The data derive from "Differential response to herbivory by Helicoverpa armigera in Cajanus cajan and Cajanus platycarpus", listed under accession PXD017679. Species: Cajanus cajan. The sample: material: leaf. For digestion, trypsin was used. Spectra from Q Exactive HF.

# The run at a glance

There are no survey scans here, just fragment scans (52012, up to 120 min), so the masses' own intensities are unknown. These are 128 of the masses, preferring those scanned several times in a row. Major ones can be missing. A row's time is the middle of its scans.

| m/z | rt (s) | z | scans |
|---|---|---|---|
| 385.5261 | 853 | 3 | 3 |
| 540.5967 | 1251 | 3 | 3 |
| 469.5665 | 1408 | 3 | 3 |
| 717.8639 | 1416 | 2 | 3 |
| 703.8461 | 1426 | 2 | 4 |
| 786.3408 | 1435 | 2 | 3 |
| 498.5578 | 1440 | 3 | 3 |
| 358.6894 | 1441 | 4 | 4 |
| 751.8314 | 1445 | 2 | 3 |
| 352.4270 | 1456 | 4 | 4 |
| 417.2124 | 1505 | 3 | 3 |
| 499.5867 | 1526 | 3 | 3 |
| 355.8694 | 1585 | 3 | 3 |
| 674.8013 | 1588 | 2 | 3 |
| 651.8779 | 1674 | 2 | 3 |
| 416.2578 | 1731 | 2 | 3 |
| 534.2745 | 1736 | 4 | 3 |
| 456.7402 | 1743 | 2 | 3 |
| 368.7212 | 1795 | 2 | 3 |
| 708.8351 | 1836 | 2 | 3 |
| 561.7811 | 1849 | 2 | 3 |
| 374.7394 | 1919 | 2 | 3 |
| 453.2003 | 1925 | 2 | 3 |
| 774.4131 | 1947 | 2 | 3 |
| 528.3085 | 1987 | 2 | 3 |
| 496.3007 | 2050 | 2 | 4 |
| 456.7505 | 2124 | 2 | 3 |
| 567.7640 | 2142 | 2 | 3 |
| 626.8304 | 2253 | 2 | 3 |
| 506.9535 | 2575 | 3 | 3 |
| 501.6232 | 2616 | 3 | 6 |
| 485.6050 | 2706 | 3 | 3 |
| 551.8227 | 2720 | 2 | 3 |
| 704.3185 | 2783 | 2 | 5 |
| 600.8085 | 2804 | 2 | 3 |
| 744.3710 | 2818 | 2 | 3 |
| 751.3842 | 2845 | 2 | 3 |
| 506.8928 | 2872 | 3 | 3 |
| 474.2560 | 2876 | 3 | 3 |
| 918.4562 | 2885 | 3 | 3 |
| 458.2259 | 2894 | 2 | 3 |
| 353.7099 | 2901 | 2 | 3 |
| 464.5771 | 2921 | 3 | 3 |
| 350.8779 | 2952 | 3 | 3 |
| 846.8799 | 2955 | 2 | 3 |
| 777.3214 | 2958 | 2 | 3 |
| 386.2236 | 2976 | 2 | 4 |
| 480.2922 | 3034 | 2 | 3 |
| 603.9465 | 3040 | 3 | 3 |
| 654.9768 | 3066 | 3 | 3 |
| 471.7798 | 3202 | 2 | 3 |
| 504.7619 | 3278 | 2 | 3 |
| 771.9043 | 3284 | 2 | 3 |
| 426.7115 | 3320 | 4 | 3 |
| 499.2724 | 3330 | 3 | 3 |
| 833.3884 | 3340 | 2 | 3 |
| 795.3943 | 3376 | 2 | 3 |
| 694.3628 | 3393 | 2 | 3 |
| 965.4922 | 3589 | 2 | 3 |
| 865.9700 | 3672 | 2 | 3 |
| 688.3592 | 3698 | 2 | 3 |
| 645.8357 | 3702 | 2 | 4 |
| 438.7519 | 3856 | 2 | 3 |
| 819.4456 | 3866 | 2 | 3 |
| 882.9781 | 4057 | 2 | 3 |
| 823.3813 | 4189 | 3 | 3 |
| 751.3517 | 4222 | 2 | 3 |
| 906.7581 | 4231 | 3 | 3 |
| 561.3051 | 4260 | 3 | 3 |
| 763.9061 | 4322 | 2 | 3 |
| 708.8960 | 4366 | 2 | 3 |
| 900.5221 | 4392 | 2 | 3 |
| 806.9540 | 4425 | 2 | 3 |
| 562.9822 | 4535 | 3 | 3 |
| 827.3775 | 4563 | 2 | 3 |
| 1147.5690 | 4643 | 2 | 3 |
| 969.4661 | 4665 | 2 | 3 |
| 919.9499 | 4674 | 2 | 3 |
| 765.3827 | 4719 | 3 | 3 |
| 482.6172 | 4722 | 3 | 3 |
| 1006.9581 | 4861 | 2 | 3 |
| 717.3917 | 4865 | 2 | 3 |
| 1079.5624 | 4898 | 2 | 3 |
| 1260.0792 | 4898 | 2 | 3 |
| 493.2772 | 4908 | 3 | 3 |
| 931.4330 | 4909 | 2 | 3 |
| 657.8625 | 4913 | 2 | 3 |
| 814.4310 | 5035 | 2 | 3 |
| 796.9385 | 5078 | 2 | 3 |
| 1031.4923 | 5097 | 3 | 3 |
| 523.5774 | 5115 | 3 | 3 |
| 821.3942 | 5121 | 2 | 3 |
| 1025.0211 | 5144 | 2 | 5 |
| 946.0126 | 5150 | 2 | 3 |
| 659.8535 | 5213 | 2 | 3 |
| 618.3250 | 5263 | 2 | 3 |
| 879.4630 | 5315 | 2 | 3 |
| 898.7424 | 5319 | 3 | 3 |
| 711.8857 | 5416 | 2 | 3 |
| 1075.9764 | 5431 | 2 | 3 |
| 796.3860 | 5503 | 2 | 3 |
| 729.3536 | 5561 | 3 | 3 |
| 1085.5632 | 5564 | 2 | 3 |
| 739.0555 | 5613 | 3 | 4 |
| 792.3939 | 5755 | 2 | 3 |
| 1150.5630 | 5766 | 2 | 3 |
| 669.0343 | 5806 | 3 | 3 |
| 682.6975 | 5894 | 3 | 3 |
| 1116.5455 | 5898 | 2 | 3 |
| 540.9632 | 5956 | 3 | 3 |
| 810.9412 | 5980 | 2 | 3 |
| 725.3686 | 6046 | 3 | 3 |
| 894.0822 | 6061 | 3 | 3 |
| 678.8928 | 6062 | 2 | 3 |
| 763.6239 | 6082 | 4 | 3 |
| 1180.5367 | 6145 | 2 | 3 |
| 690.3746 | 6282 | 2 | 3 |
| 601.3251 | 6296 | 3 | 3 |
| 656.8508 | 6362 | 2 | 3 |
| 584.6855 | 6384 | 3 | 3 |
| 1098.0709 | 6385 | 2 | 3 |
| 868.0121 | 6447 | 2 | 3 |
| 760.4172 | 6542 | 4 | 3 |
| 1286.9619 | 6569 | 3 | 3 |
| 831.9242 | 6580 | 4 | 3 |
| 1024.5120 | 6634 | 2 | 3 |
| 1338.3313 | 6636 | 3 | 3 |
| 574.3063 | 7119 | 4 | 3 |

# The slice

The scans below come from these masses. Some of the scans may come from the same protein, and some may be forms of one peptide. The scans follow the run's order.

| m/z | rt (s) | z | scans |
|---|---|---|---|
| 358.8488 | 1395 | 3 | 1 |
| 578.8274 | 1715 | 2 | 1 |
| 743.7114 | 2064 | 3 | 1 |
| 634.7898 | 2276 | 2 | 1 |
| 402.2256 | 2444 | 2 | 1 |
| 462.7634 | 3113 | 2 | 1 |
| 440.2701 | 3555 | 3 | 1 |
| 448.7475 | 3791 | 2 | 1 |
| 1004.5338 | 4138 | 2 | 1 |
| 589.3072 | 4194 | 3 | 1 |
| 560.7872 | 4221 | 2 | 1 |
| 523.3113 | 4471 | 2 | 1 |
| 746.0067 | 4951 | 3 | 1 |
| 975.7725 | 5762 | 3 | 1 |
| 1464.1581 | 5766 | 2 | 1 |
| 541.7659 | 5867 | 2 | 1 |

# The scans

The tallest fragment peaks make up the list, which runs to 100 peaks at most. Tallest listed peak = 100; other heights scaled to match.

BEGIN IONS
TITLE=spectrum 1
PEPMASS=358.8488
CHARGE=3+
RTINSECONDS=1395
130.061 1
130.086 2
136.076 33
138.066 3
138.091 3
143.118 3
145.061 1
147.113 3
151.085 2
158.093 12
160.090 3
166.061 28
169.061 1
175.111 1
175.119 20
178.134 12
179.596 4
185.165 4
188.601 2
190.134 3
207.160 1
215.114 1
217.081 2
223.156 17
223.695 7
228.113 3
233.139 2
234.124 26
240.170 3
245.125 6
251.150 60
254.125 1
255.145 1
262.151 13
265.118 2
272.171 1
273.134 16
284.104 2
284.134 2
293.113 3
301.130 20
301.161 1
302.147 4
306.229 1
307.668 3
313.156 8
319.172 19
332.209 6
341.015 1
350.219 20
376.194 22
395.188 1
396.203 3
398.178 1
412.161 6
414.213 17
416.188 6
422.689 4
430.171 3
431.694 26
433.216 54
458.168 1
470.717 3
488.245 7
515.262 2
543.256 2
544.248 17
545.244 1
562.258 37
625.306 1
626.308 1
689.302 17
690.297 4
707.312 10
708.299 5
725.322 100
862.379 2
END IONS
Plausible peptides:
* VLHYEGGGSR (secure)
Ions assigned:
  175.119 y1
  262.151 y2
  319.172 y3
  160.090 y3 2+
  376.194 y4
  188.601 y4 2+
  433.216 y5
  562.258 y6
  725.322 y7
  862.379 y8
  431.694 y8 2+
  350.219 b3
  158.093 y1-NH3
  245.125 y2-NH3
  301.161 y3-H2O
  302.147 y3-NH3
  151.085 y3-H2O 2+
  179.596 y4-H2O 2+
  416.188 y5-NH3
  544.248 y6-H2O
  707.312 y7-H2O
  708.299 y7-NH3
  422.689 y8-H2O 2+
  332.209 b3-H2O
  185.165 a2
  145.061 internal GS
  223.156 internal LH-CO
  251.150 internal LH
  265.118 internal YE-CO
  273.134 internal HY-CO
  293.113 internal YE
  301.130 internal HY
  412.161 internal HYE-H2O
  414.213 internal LHY
  430.171 internal HYE
  543.256 internal LHYE
  136.076 immonium Y

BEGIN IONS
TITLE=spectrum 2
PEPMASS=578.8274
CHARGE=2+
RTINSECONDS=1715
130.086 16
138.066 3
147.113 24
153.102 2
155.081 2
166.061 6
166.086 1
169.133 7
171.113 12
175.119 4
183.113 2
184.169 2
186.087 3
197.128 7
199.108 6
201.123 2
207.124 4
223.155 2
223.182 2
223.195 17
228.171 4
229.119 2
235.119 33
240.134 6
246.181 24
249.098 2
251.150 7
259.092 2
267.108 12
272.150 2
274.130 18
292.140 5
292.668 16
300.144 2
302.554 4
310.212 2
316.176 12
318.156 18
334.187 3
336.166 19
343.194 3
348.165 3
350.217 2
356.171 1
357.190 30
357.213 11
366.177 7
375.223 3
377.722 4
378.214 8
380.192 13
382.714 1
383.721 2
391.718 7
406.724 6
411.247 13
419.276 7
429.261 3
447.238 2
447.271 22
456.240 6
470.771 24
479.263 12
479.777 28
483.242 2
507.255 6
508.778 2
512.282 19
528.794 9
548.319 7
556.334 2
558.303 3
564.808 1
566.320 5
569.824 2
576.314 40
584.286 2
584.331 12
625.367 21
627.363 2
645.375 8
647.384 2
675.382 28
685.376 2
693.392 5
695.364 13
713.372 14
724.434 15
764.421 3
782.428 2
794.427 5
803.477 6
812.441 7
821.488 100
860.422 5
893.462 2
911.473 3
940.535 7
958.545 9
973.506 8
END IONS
Plausible peptides:
* TPHPVLHEVK (secure)
Ions assigned:
  147.113 y1
  246.181 y2
  375.223 y3
  512.282 y4
  625.367 y5
  724.434 y6
  821.488 y7
  411.247 y7 2+
  958.545 y8
  479.777 y8 2+
  199.108 b2
  336.166 b3
  645.375 b6
  782.428 b7
  391.718 b7 2+
  911.473 b8
  456.240 b8 2+
  130.086 y1-NH3
  228.171 y2-H2O
  357.213 y3-H2O
  803.477 y7-H2O
  940.535 y8-H2O
  470.771 y8-H2O 2+
  318.156 b3-H2O
  627.363 b6-H2O
  764.421 b7-H2O
  382.714 b7-H2O 2+
  893.462 b8-H2O
  447.238 b8-H2O 2+
  171.113 a2
  569.824 precursor-H2O 2+
  169.133 internal PV-CO
  197.128 internal PV
  201.123 internal EV-CO
  207.124 internal PH-CO
  223.155 internal LH-CO
  229.119 internal EV
  235.119 internal PH
  249.098 internal HE-H2O
  251.150 internal LH
  267.108 internal HE
  310.212 internal PVL
  334.187 internal HPV
  348.165 internal HEV-H2O
  350.217 internal VLH
  366.177 internal HEV
  380.192 internal LHE
  447.271 internal HPVL
  479.263 internal VLHE
  576.314 internal PVLHE
  675.382 internal PVLHEV

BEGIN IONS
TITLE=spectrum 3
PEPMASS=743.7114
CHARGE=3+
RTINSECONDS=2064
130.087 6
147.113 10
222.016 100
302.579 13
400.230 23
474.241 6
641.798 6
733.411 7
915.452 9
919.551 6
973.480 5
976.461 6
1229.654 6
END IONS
Plausible peptides:
* KRDPHVTLHC[+57.0215]HDSLEGSLK (uncertain)
Ions assigned:
  147.113 y1
  641.798 y11 2+
  915.452 y16 2+
  400.230 b3
  733.411 b6
  130.087 y1-NH3
  976.461 b17-H2O 2+

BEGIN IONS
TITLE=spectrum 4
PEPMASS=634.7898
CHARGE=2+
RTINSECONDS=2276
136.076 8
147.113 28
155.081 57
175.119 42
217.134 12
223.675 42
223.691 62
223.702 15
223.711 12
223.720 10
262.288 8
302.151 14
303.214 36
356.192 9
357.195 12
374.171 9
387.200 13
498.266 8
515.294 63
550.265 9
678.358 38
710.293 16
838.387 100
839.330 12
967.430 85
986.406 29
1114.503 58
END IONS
Plausible peptides:
* GPFEC[+57.0215]YPDRK (secure)
Ions assigned:
  147.113 y1
  303.214 y2
  515.294 y4
  678.358 y5
  838.387 y6
  967.430 y7
  1114.503 y8
  155.081 b2
  302.151 b3
  498.266 y4-NH3
  374.171 internal PFE
  136.076 immonium Y

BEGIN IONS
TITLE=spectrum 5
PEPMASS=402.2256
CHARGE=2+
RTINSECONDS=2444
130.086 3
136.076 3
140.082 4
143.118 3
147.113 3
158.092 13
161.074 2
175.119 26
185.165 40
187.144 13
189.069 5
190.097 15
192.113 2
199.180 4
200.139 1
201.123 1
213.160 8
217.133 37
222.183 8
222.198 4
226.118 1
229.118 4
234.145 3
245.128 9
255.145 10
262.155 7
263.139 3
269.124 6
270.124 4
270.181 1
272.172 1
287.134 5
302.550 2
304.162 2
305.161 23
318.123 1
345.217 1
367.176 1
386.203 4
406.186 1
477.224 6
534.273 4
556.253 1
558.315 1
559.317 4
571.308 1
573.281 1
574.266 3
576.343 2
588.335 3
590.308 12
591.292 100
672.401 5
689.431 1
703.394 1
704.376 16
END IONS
Plausible peptides:
* VIGMVER (secure)
Ions assigned:
  175.119 y1
  304.162 y2
  534.273 y4
  591.292 y5
  704.376 y6
  213.160 b2
  270.181 b3
  158.092 y1-NH3
  287.134 y2-NH3
  386.203 y3-NH3
  573.281 y5-H2O
  574.266 y5-NH3
  185.165 a2
  161.074 internal GM-CO
  189.069 internal GM
  201.123 internal VE-CO
  229.118 internal VE

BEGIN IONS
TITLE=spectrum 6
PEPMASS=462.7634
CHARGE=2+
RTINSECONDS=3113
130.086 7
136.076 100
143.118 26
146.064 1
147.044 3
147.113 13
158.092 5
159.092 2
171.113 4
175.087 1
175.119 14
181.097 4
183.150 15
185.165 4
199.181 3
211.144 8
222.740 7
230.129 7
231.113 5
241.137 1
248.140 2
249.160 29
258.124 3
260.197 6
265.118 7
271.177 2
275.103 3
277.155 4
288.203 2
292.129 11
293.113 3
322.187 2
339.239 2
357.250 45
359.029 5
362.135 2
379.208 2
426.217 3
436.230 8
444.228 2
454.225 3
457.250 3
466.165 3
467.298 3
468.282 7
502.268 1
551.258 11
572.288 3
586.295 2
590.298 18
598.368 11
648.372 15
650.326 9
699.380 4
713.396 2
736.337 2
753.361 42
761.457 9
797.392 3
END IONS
Plausible peptides:
* YLYQPIK (secure)
Ions assigned:
  147.113 y1
  260.197 y2
  357.250 y3
  648.372 y5
  761.457 y6
  277.155 b2
  130.086 y1-NH3
  339.239 y3-H2O
  467.298 y4-H2O
  468.282 y4-NH3
  249.160 a2
  183.150 internal PI-CO
  211.144 internal PI
  292.129 internal YQ
  502.268 internal LYQP
  136.076 immonium Y

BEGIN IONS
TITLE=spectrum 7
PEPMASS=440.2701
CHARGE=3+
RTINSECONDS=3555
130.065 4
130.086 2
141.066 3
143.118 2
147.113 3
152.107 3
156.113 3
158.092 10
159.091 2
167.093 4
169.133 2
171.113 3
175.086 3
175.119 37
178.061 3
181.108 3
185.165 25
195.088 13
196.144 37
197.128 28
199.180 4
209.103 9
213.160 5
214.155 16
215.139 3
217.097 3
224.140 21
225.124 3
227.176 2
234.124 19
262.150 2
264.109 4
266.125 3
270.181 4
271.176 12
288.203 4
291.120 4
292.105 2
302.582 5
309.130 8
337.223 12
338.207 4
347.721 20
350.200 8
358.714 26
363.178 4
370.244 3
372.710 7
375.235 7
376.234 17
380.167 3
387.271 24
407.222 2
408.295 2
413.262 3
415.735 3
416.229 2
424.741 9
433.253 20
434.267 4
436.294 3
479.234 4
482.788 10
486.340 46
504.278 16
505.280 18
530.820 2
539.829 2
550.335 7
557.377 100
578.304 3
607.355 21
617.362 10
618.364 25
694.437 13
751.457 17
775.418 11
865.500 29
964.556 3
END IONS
Plausible peptides:
* QLLVNGHAVVIR (secure)
Ions assigned:
  175.119 y1
  288.203 y2
  387.271 y3
  486.340 y4
  557.377 y5
  694.437 y6
  347.721 y6 2+
  751.457 y7
  376.234 y7 2+
  865.500 y8
  433.253 y8 2+
  482.788 y9 2+
  158.092 y1-NH3
  271.176 y2-NH3
  370.244 y3-NH3
  424.741 y8-NH3 2+
  530.820 y10-NH3 2+
  224.140 b2-H2O
  225.124 b2-NH3
  337.223 b3-H2O
  338.207 b3-NH3
  436.294 b4-H2O
  550.335 b5-H2O
  607.355 b6-H2O
  372.710 b7-H2O 2+
  214.155 a2
  434.267 precursor-H2O 3+
  143.118 internal AV-CO
  167.093 internal GH-CO
  171.113 internal AV
  181.108 internal HA-CO
  185.165 internal LV-CO
  195.088 internal GH
  199.180 internal LL-CO
  209.103 internal HA
  213.160 internal LV
  227.176 internal LL
  266.125 internal GHA
  270.181 internal AVV
  309.130 internal NGH
  380.167 internal NGHA

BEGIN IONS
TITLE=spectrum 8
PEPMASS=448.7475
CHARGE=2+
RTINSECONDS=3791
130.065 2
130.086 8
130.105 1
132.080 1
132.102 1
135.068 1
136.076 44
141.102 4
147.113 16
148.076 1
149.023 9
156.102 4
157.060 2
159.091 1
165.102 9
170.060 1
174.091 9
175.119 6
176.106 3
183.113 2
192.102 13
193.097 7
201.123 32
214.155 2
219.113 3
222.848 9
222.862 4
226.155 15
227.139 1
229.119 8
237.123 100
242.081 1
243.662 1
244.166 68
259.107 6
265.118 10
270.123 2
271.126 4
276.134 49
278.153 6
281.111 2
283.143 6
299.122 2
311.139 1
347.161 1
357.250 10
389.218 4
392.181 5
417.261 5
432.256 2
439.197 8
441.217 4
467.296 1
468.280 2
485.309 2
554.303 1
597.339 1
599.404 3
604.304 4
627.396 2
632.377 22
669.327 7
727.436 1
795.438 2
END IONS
Plausible peptides:
* TYFQIPK (secure)
Ions assigned:
  147.113 y1
  244.166 y2
  357.250 y3
  485.309 y4
  632.377 y5
  795.438 y6
  265.118 b2
  130.086 y1-NH3
  226.155 y2-H2O
  227.139 y2-NH3
  467.296 y4-H2O
  468.280 y4-NH3
  237.123 a2
  276.134 internal FQ
  283.143 internal YF-CO
  311.139 internal YF
  389.218 internal FQI
  439.197 internal YFQ
  136.076 immonium Y

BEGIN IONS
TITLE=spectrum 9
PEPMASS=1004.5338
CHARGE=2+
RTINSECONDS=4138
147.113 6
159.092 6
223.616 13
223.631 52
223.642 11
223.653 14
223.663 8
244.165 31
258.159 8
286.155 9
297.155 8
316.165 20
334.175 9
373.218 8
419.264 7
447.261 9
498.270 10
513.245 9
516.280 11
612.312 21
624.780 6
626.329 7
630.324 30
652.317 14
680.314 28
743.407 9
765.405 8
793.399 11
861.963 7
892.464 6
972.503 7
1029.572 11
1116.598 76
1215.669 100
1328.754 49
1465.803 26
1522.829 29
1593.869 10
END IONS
Plausible peptides:
* WVEAGHIVSSTQVQLPTR (secure)
Ions assigned:
  373.218 y3
  1029.572 y9
  1116.598 y10
  1215.669 y11
  1328.754 y12
  1465.803 y13
  1522.829 y14
  1593.869 y15
  861.963 y16 2+
  286.155 b2
  680.314 b6
  793.399 b7
  892.464 b8
  258.159 a2
  652.317 a6
  765.405 a7
  159.092 immonium W

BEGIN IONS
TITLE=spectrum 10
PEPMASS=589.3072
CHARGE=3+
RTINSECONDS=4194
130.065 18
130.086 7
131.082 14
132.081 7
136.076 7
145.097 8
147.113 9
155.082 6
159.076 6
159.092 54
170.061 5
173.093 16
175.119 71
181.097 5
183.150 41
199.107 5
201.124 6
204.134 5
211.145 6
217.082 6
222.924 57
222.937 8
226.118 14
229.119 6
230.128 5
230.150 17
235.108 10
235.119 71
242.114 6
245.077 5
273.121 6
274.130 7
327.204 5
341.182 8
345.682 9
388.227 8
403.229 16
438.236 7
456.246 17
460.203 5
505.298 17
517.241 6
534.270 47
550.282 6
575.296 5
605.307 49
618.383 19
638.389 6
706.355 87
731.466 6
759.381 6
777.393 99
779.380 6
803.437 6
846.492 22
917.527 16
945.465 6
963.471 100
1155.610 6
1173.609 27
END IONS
Plausible peptides:
* HPTKEPIWATAMLDR (secure)
Ions assigned:
  175.119 y1
  403.229 y3
  534.270 y4
  605.307 y5
  706.355 y6
  777.393 y7
  963.471 y8
  1173.609 y10
  235.119 b2
  345.682 b6 2+
  803.437 b7
  273.121 y2-NH3
  517.241 y4-NH3
  759.381 y7-H2O
  945.465 y8-H2O
  575.296 b5-H2O
  145.097 internal AT-CO
  155.082 internal AT-H2O
  173.093 internal AT
  181.097 internal PT-H2O
  183.150 internal PI-CO
  199.107 internal PT
  201.124 internal LD-CO
  211.145 internal PI
  229.119 internal LD
  230.150 internal TK
  327.204 internal PTK
  456.246 internal PTKE
  159.092 immonium W
Probably co-isolated: SATADILTGLSK [z=2] - y1 147.113, b2 159.076, y5 505.298, y6 618.383, y7 731.466, y8 846.492, y9 917.527

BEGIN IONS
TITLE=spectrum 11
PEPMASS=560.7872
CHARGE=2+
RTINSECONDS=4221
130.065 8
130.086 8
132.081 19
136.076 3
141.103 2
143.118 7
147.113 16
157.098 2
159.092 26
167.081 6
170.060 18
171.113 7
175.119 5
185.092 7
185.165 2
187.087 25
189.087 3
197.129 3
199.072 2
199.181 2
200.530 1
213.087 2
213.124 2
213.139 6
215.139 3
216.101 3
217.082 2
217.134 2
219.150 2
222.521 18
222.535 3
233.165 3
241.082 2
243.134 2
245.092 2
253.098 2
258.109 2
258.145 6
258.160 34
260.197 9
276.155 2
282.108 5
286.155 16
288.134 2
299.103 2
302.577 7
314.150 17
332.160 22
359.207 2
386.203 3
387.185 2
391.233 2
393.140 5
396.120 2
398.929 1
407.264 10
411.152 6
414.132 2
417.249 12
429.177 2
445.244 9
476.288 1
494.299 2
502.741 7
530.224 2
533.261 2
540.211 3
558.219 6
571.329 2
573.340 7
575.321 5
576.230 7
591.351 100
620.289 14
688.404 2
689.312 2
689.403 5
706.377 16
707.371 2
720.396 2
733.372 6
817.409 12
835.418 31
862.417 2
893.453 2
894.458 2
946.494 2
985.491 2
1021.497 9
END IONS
Plausible peptides:
* VWEDPSFIK (secure)
Ions assigned:
  147.113 y1
  260.197 y2
  407.264 y3
  494.299 y4
  591.351 y5
  706.377 y6
  835.418 y7
  1021.497 y8
  286.155 b2
  530.224 b4
  130.086 y1-NH3
  476.288 y4-H2O
  573.340 y5-H2O
  817.409 y7-H2O
  502.741 y8-NH3 2+
  258.160 a2
  157.098 internal PS-CO
  167.081 internal PS-H2O
  185.092 internal PS
  213.087 internal DP
  314.150 internal PSF-H2O
  332.160 internal PSF
  445.244 internal PSFI
  159.092 immonium W

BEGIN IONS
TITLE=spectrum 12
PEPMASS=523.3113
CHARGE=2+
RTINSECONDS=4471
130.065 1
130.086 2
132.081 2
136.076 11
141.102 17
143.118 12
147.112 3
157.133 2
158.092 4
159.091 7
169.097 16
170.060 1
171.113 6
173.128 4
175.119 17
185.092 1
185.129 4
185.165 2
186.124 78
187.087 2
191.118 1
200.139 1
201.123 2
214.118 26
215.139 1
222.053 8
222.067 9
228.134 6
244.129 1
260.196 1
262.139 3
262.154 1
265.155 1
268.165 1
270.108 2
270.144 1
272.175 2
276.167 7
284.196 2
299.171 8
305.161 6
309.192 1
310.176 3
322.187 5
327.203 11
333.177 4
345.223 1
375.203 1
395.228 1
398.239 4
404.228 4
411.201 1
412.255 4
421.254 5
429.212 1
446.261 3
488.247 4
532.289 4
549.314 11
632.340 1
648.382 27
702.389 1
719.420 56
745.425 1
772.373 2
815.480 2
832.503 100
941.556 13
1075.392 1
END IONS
Plausible peptides:
* NVLAVQVFR (secure)
Ions assigned:
  175.119 y1
  322.187 y2
  421.254 y3
  549.314 y4
  648.382 y5
  719.420 y6
  832.503 y7
  214.118 b2
  327.203 b3
  398.239 b4
  158.092 y1-NH3
  305.161 y2-NH3
  404.228 y3-NH3
  532.289 y4-NH3
  702.389 y6-NH3
  815.480 y7-NH3
  309.192 b3-H2O
  310.176 b3-NH3
  186.124 a2
  143.118 internal AV-CO
  157.133 internal LA-CO
  171.113 internal AV
  185.129 internal LA
  200.139 internal VQ-CO
  228.134 internal VQ
  284.196 internal VLA
  299.171 internal AVQ
  375.203 internal QVF
  412.255 internal LAVQ

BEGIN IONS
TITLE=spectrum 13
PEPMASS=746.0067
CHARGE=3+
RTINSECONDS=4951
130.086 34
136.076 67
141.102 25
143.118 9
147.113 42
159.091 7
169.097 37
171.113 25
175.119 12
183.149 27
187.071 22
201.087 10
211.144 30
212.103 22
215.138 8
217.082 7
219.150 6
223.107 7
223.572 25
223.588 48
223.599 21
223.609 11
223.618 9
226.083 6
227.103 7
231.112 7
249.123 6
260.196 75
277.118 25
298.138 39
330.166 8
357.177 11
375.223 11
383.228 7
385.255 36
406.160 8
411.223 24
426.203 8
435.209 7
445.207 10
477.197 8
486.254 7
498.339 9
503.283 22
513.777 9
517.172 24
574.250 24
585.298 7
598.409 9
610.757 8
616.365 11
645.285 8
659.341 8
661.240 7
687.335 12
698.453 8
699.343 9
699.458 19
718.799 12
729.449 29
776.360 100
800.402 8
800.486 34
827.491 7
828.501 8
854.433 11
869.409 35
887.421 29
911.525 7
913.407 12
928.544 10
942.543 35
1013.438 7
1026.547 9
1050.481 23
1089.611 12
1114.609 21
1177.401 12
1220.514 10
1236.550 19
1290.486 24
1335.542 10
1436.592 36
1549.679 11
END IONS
Plausible peptides:
* LPAEFEITDFC[+57.0215]HPC[+57.0215]GSDLK (secure)
Ions assigned:
  147.113 y1
  260.196 y2
  375.223 y3
  776.360 y7
  1220.514 y10
  610.757 y10 2+
  1335.542 y11
  1436.592 y12
  718.799 y12 2+
  1549.679 y13
  1013.438 y17 2+
  211.144 b2
  411.223 b4
  687.335 b6
  130.086 y1-NH3
  183.149 a2
  383.228 a4
  659.341 a6
  298.138 internal PAE
  330.166 internal ITD
  406.160 internal EFE
  445.207 internal PAEF
  477.197 internal AEFE
  517.172 internal PC[+57.0215]GSD
  574.250 internal PAEFE

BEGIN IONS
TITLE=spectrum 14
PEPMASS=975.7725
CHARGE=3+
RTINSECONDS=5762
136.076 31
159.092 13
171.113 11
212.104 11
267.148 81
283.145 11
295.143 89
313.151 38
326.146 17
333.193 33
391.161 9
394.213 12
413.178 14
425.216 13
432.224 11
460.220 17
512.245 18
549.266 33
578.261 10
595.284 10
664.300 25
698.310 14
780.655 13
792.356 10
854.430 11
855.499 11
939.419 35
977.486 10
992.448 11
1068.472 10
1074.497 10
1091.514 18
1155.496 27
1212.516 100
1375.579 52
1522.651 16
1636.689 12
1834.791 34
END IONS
Plausible peptides:
* FFVADSPNNVPTNFYGSEFQDSEWK (secure)
Ions assigned:
  333.193 y2
  549.266 y4
  664.300 y5
  792.356 y6
  939.419 y7
  1068.472 y8
  1155.496 y9
  1212.516 y10
  1375.579 y11
  1522.651 y12
  1636.689 y13
  1834.791 y15
  295.143 b2
  394.213 b3
  992.448 b9
  1091.514 b10
  1074.497 b10-NH3
  267.148 a2
  171.113 internal VA
  212.104 internal PN
  313.151 internal PTN
  326.146 internal PNN
  391.161 internal FQD
  413.178 internal SPNN
  425.216 internal PNNV
  460.220 internal PTNF
  136.076 immonium Y
  159.092 immonium W

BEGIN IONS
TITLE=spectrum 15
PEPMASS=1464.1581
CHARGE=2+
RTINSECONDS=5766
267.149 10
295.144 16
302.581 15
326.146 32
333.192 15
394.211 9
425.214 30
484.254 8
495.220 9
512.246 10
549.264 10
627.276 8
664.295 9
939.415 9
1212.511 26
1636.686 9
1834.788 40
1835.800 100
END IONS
Plausible peptides:
* FFVADSPNNVPTNFYGSEFQDSEWK with an M+2 precursor (probable)
Ions assigned:
  333.192 y2
  549.264 y4
  664.295 y5
  939.415 y7
  1212.511 y10
  1636.686 y13
  1834.788 y15
  295.144 b2
  394.211 b3
  267.149 a2
  326.146 internal PNN
  425.214 internal PNNV
  1835.800 y15 iso1

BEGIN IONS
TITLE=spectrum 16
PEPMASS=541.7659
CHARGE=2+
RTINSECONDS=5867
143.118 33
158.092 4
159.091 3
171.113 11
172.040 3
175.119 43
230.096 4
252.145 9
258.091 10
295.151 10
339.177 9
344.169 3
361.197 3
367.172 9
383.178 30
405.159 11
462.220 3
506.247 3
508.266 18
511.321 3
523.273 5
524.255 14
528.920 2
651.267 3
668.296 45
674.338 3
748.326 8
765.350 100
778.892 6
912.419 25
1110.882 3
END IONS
Plausible peptides:
* GIFPC[+57.0215]FWR (secure)
Ions assigned:
  175.119 y1
  361.197 y2
  508.266 y3
  668.296 y4
  765.350 y5
  383.178 y5 2+
  912.419 y6
  171.113 b2
  158.092 y1-NH3
  344.169 y2-NH3
  651.267 y4-NH3
  748.326 y5-NH3
  143.118 a2
  230.096 internal PC[+57.0215]-CO
  258.091 internal PC[+57.0215]
  405.159 internal FPC[+57.0215]
  159.091 immonium W

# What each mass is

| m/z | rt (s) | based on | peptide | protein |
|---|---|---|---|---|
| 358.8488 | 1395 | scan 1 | VLHYEGGGSR | beta-galactosidase (A0A151S2J1) |
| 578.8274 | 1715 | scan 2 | TPHPVLHEVK | beta-galactosidase (A0A151S2J1) |
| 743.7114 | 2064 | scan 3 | KRDPHVTLHC[+57.0215]HDSLEGSLK (uncertain) | beta-galactosidase (A0A151S2J1), if the peptide is right |
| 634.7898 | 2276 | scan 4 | GPFEC[+57.0215]YPDRK | beta-galactosidase (A0A151S2J1) |
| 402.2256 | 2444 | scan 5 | VIGMVER | beta-galactosidase (A0A151S2J1) |
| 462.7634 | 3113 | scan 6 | YLYQPIK | beta-galactosidase (A0A151S2J1) |
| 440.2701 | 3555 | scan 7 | QLLVNGHAVVIR | beta-galactosidase (A0A151S2J1) |
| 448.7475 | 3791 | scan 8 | TYFQIPK | beta-galactosidase (A0A151S2J1) |
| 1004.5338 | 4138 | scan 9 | WVEAGHIVSSTQVQLPTR | beta-galactosidase (A0A151S2J1) |
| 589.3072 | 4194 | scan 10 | HPTKEPIWATAMLDR | beta-galactosidase (A0A151S2J1) |
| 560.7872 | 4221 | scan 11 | VWEDPSFIK | beta-galactosidase (A0A151S2J1) |
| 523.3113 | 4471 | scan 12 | NVLAVQVFR | beta-galactosidase (A0A151S2J1) |
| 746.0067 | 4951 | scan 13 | LPAEFEITDFC[+57.0215]HPC[+57.0215]GSDLK | beta-galactosidase (A0A151S2J1) |
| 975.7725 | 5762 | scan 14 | FFVADSPNNVPTNFYGSEFQDSEWK | beta-galactosidase (A0A151S2J1) |
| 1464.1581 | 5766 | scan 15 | FFVADSPNNVPTNFYGSEFQDSEWK with an M+2 precursor | beta-galactosidase (A0A151S2J1) |
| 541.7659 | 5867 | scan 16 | GIFPC[+57.0215]FWR | beta-galactosidase (A0A151S2J1) |

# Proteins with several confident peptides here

- Scans 1, 2, 4, 5, 6, 7, 8, 9, 10, 11, 12, 13, 14, 15 and 16: 14 peptides of beta-galactosidase (KK1_029234, A0A151S2J1). These scans cover residues 22-30, 100-124, 167-173, 208-235, 402-413, 489-510, 547-556, 665-681, 767-784, 841-848 and 969-978 of its 1118 residues. Scan 3 may belong here too.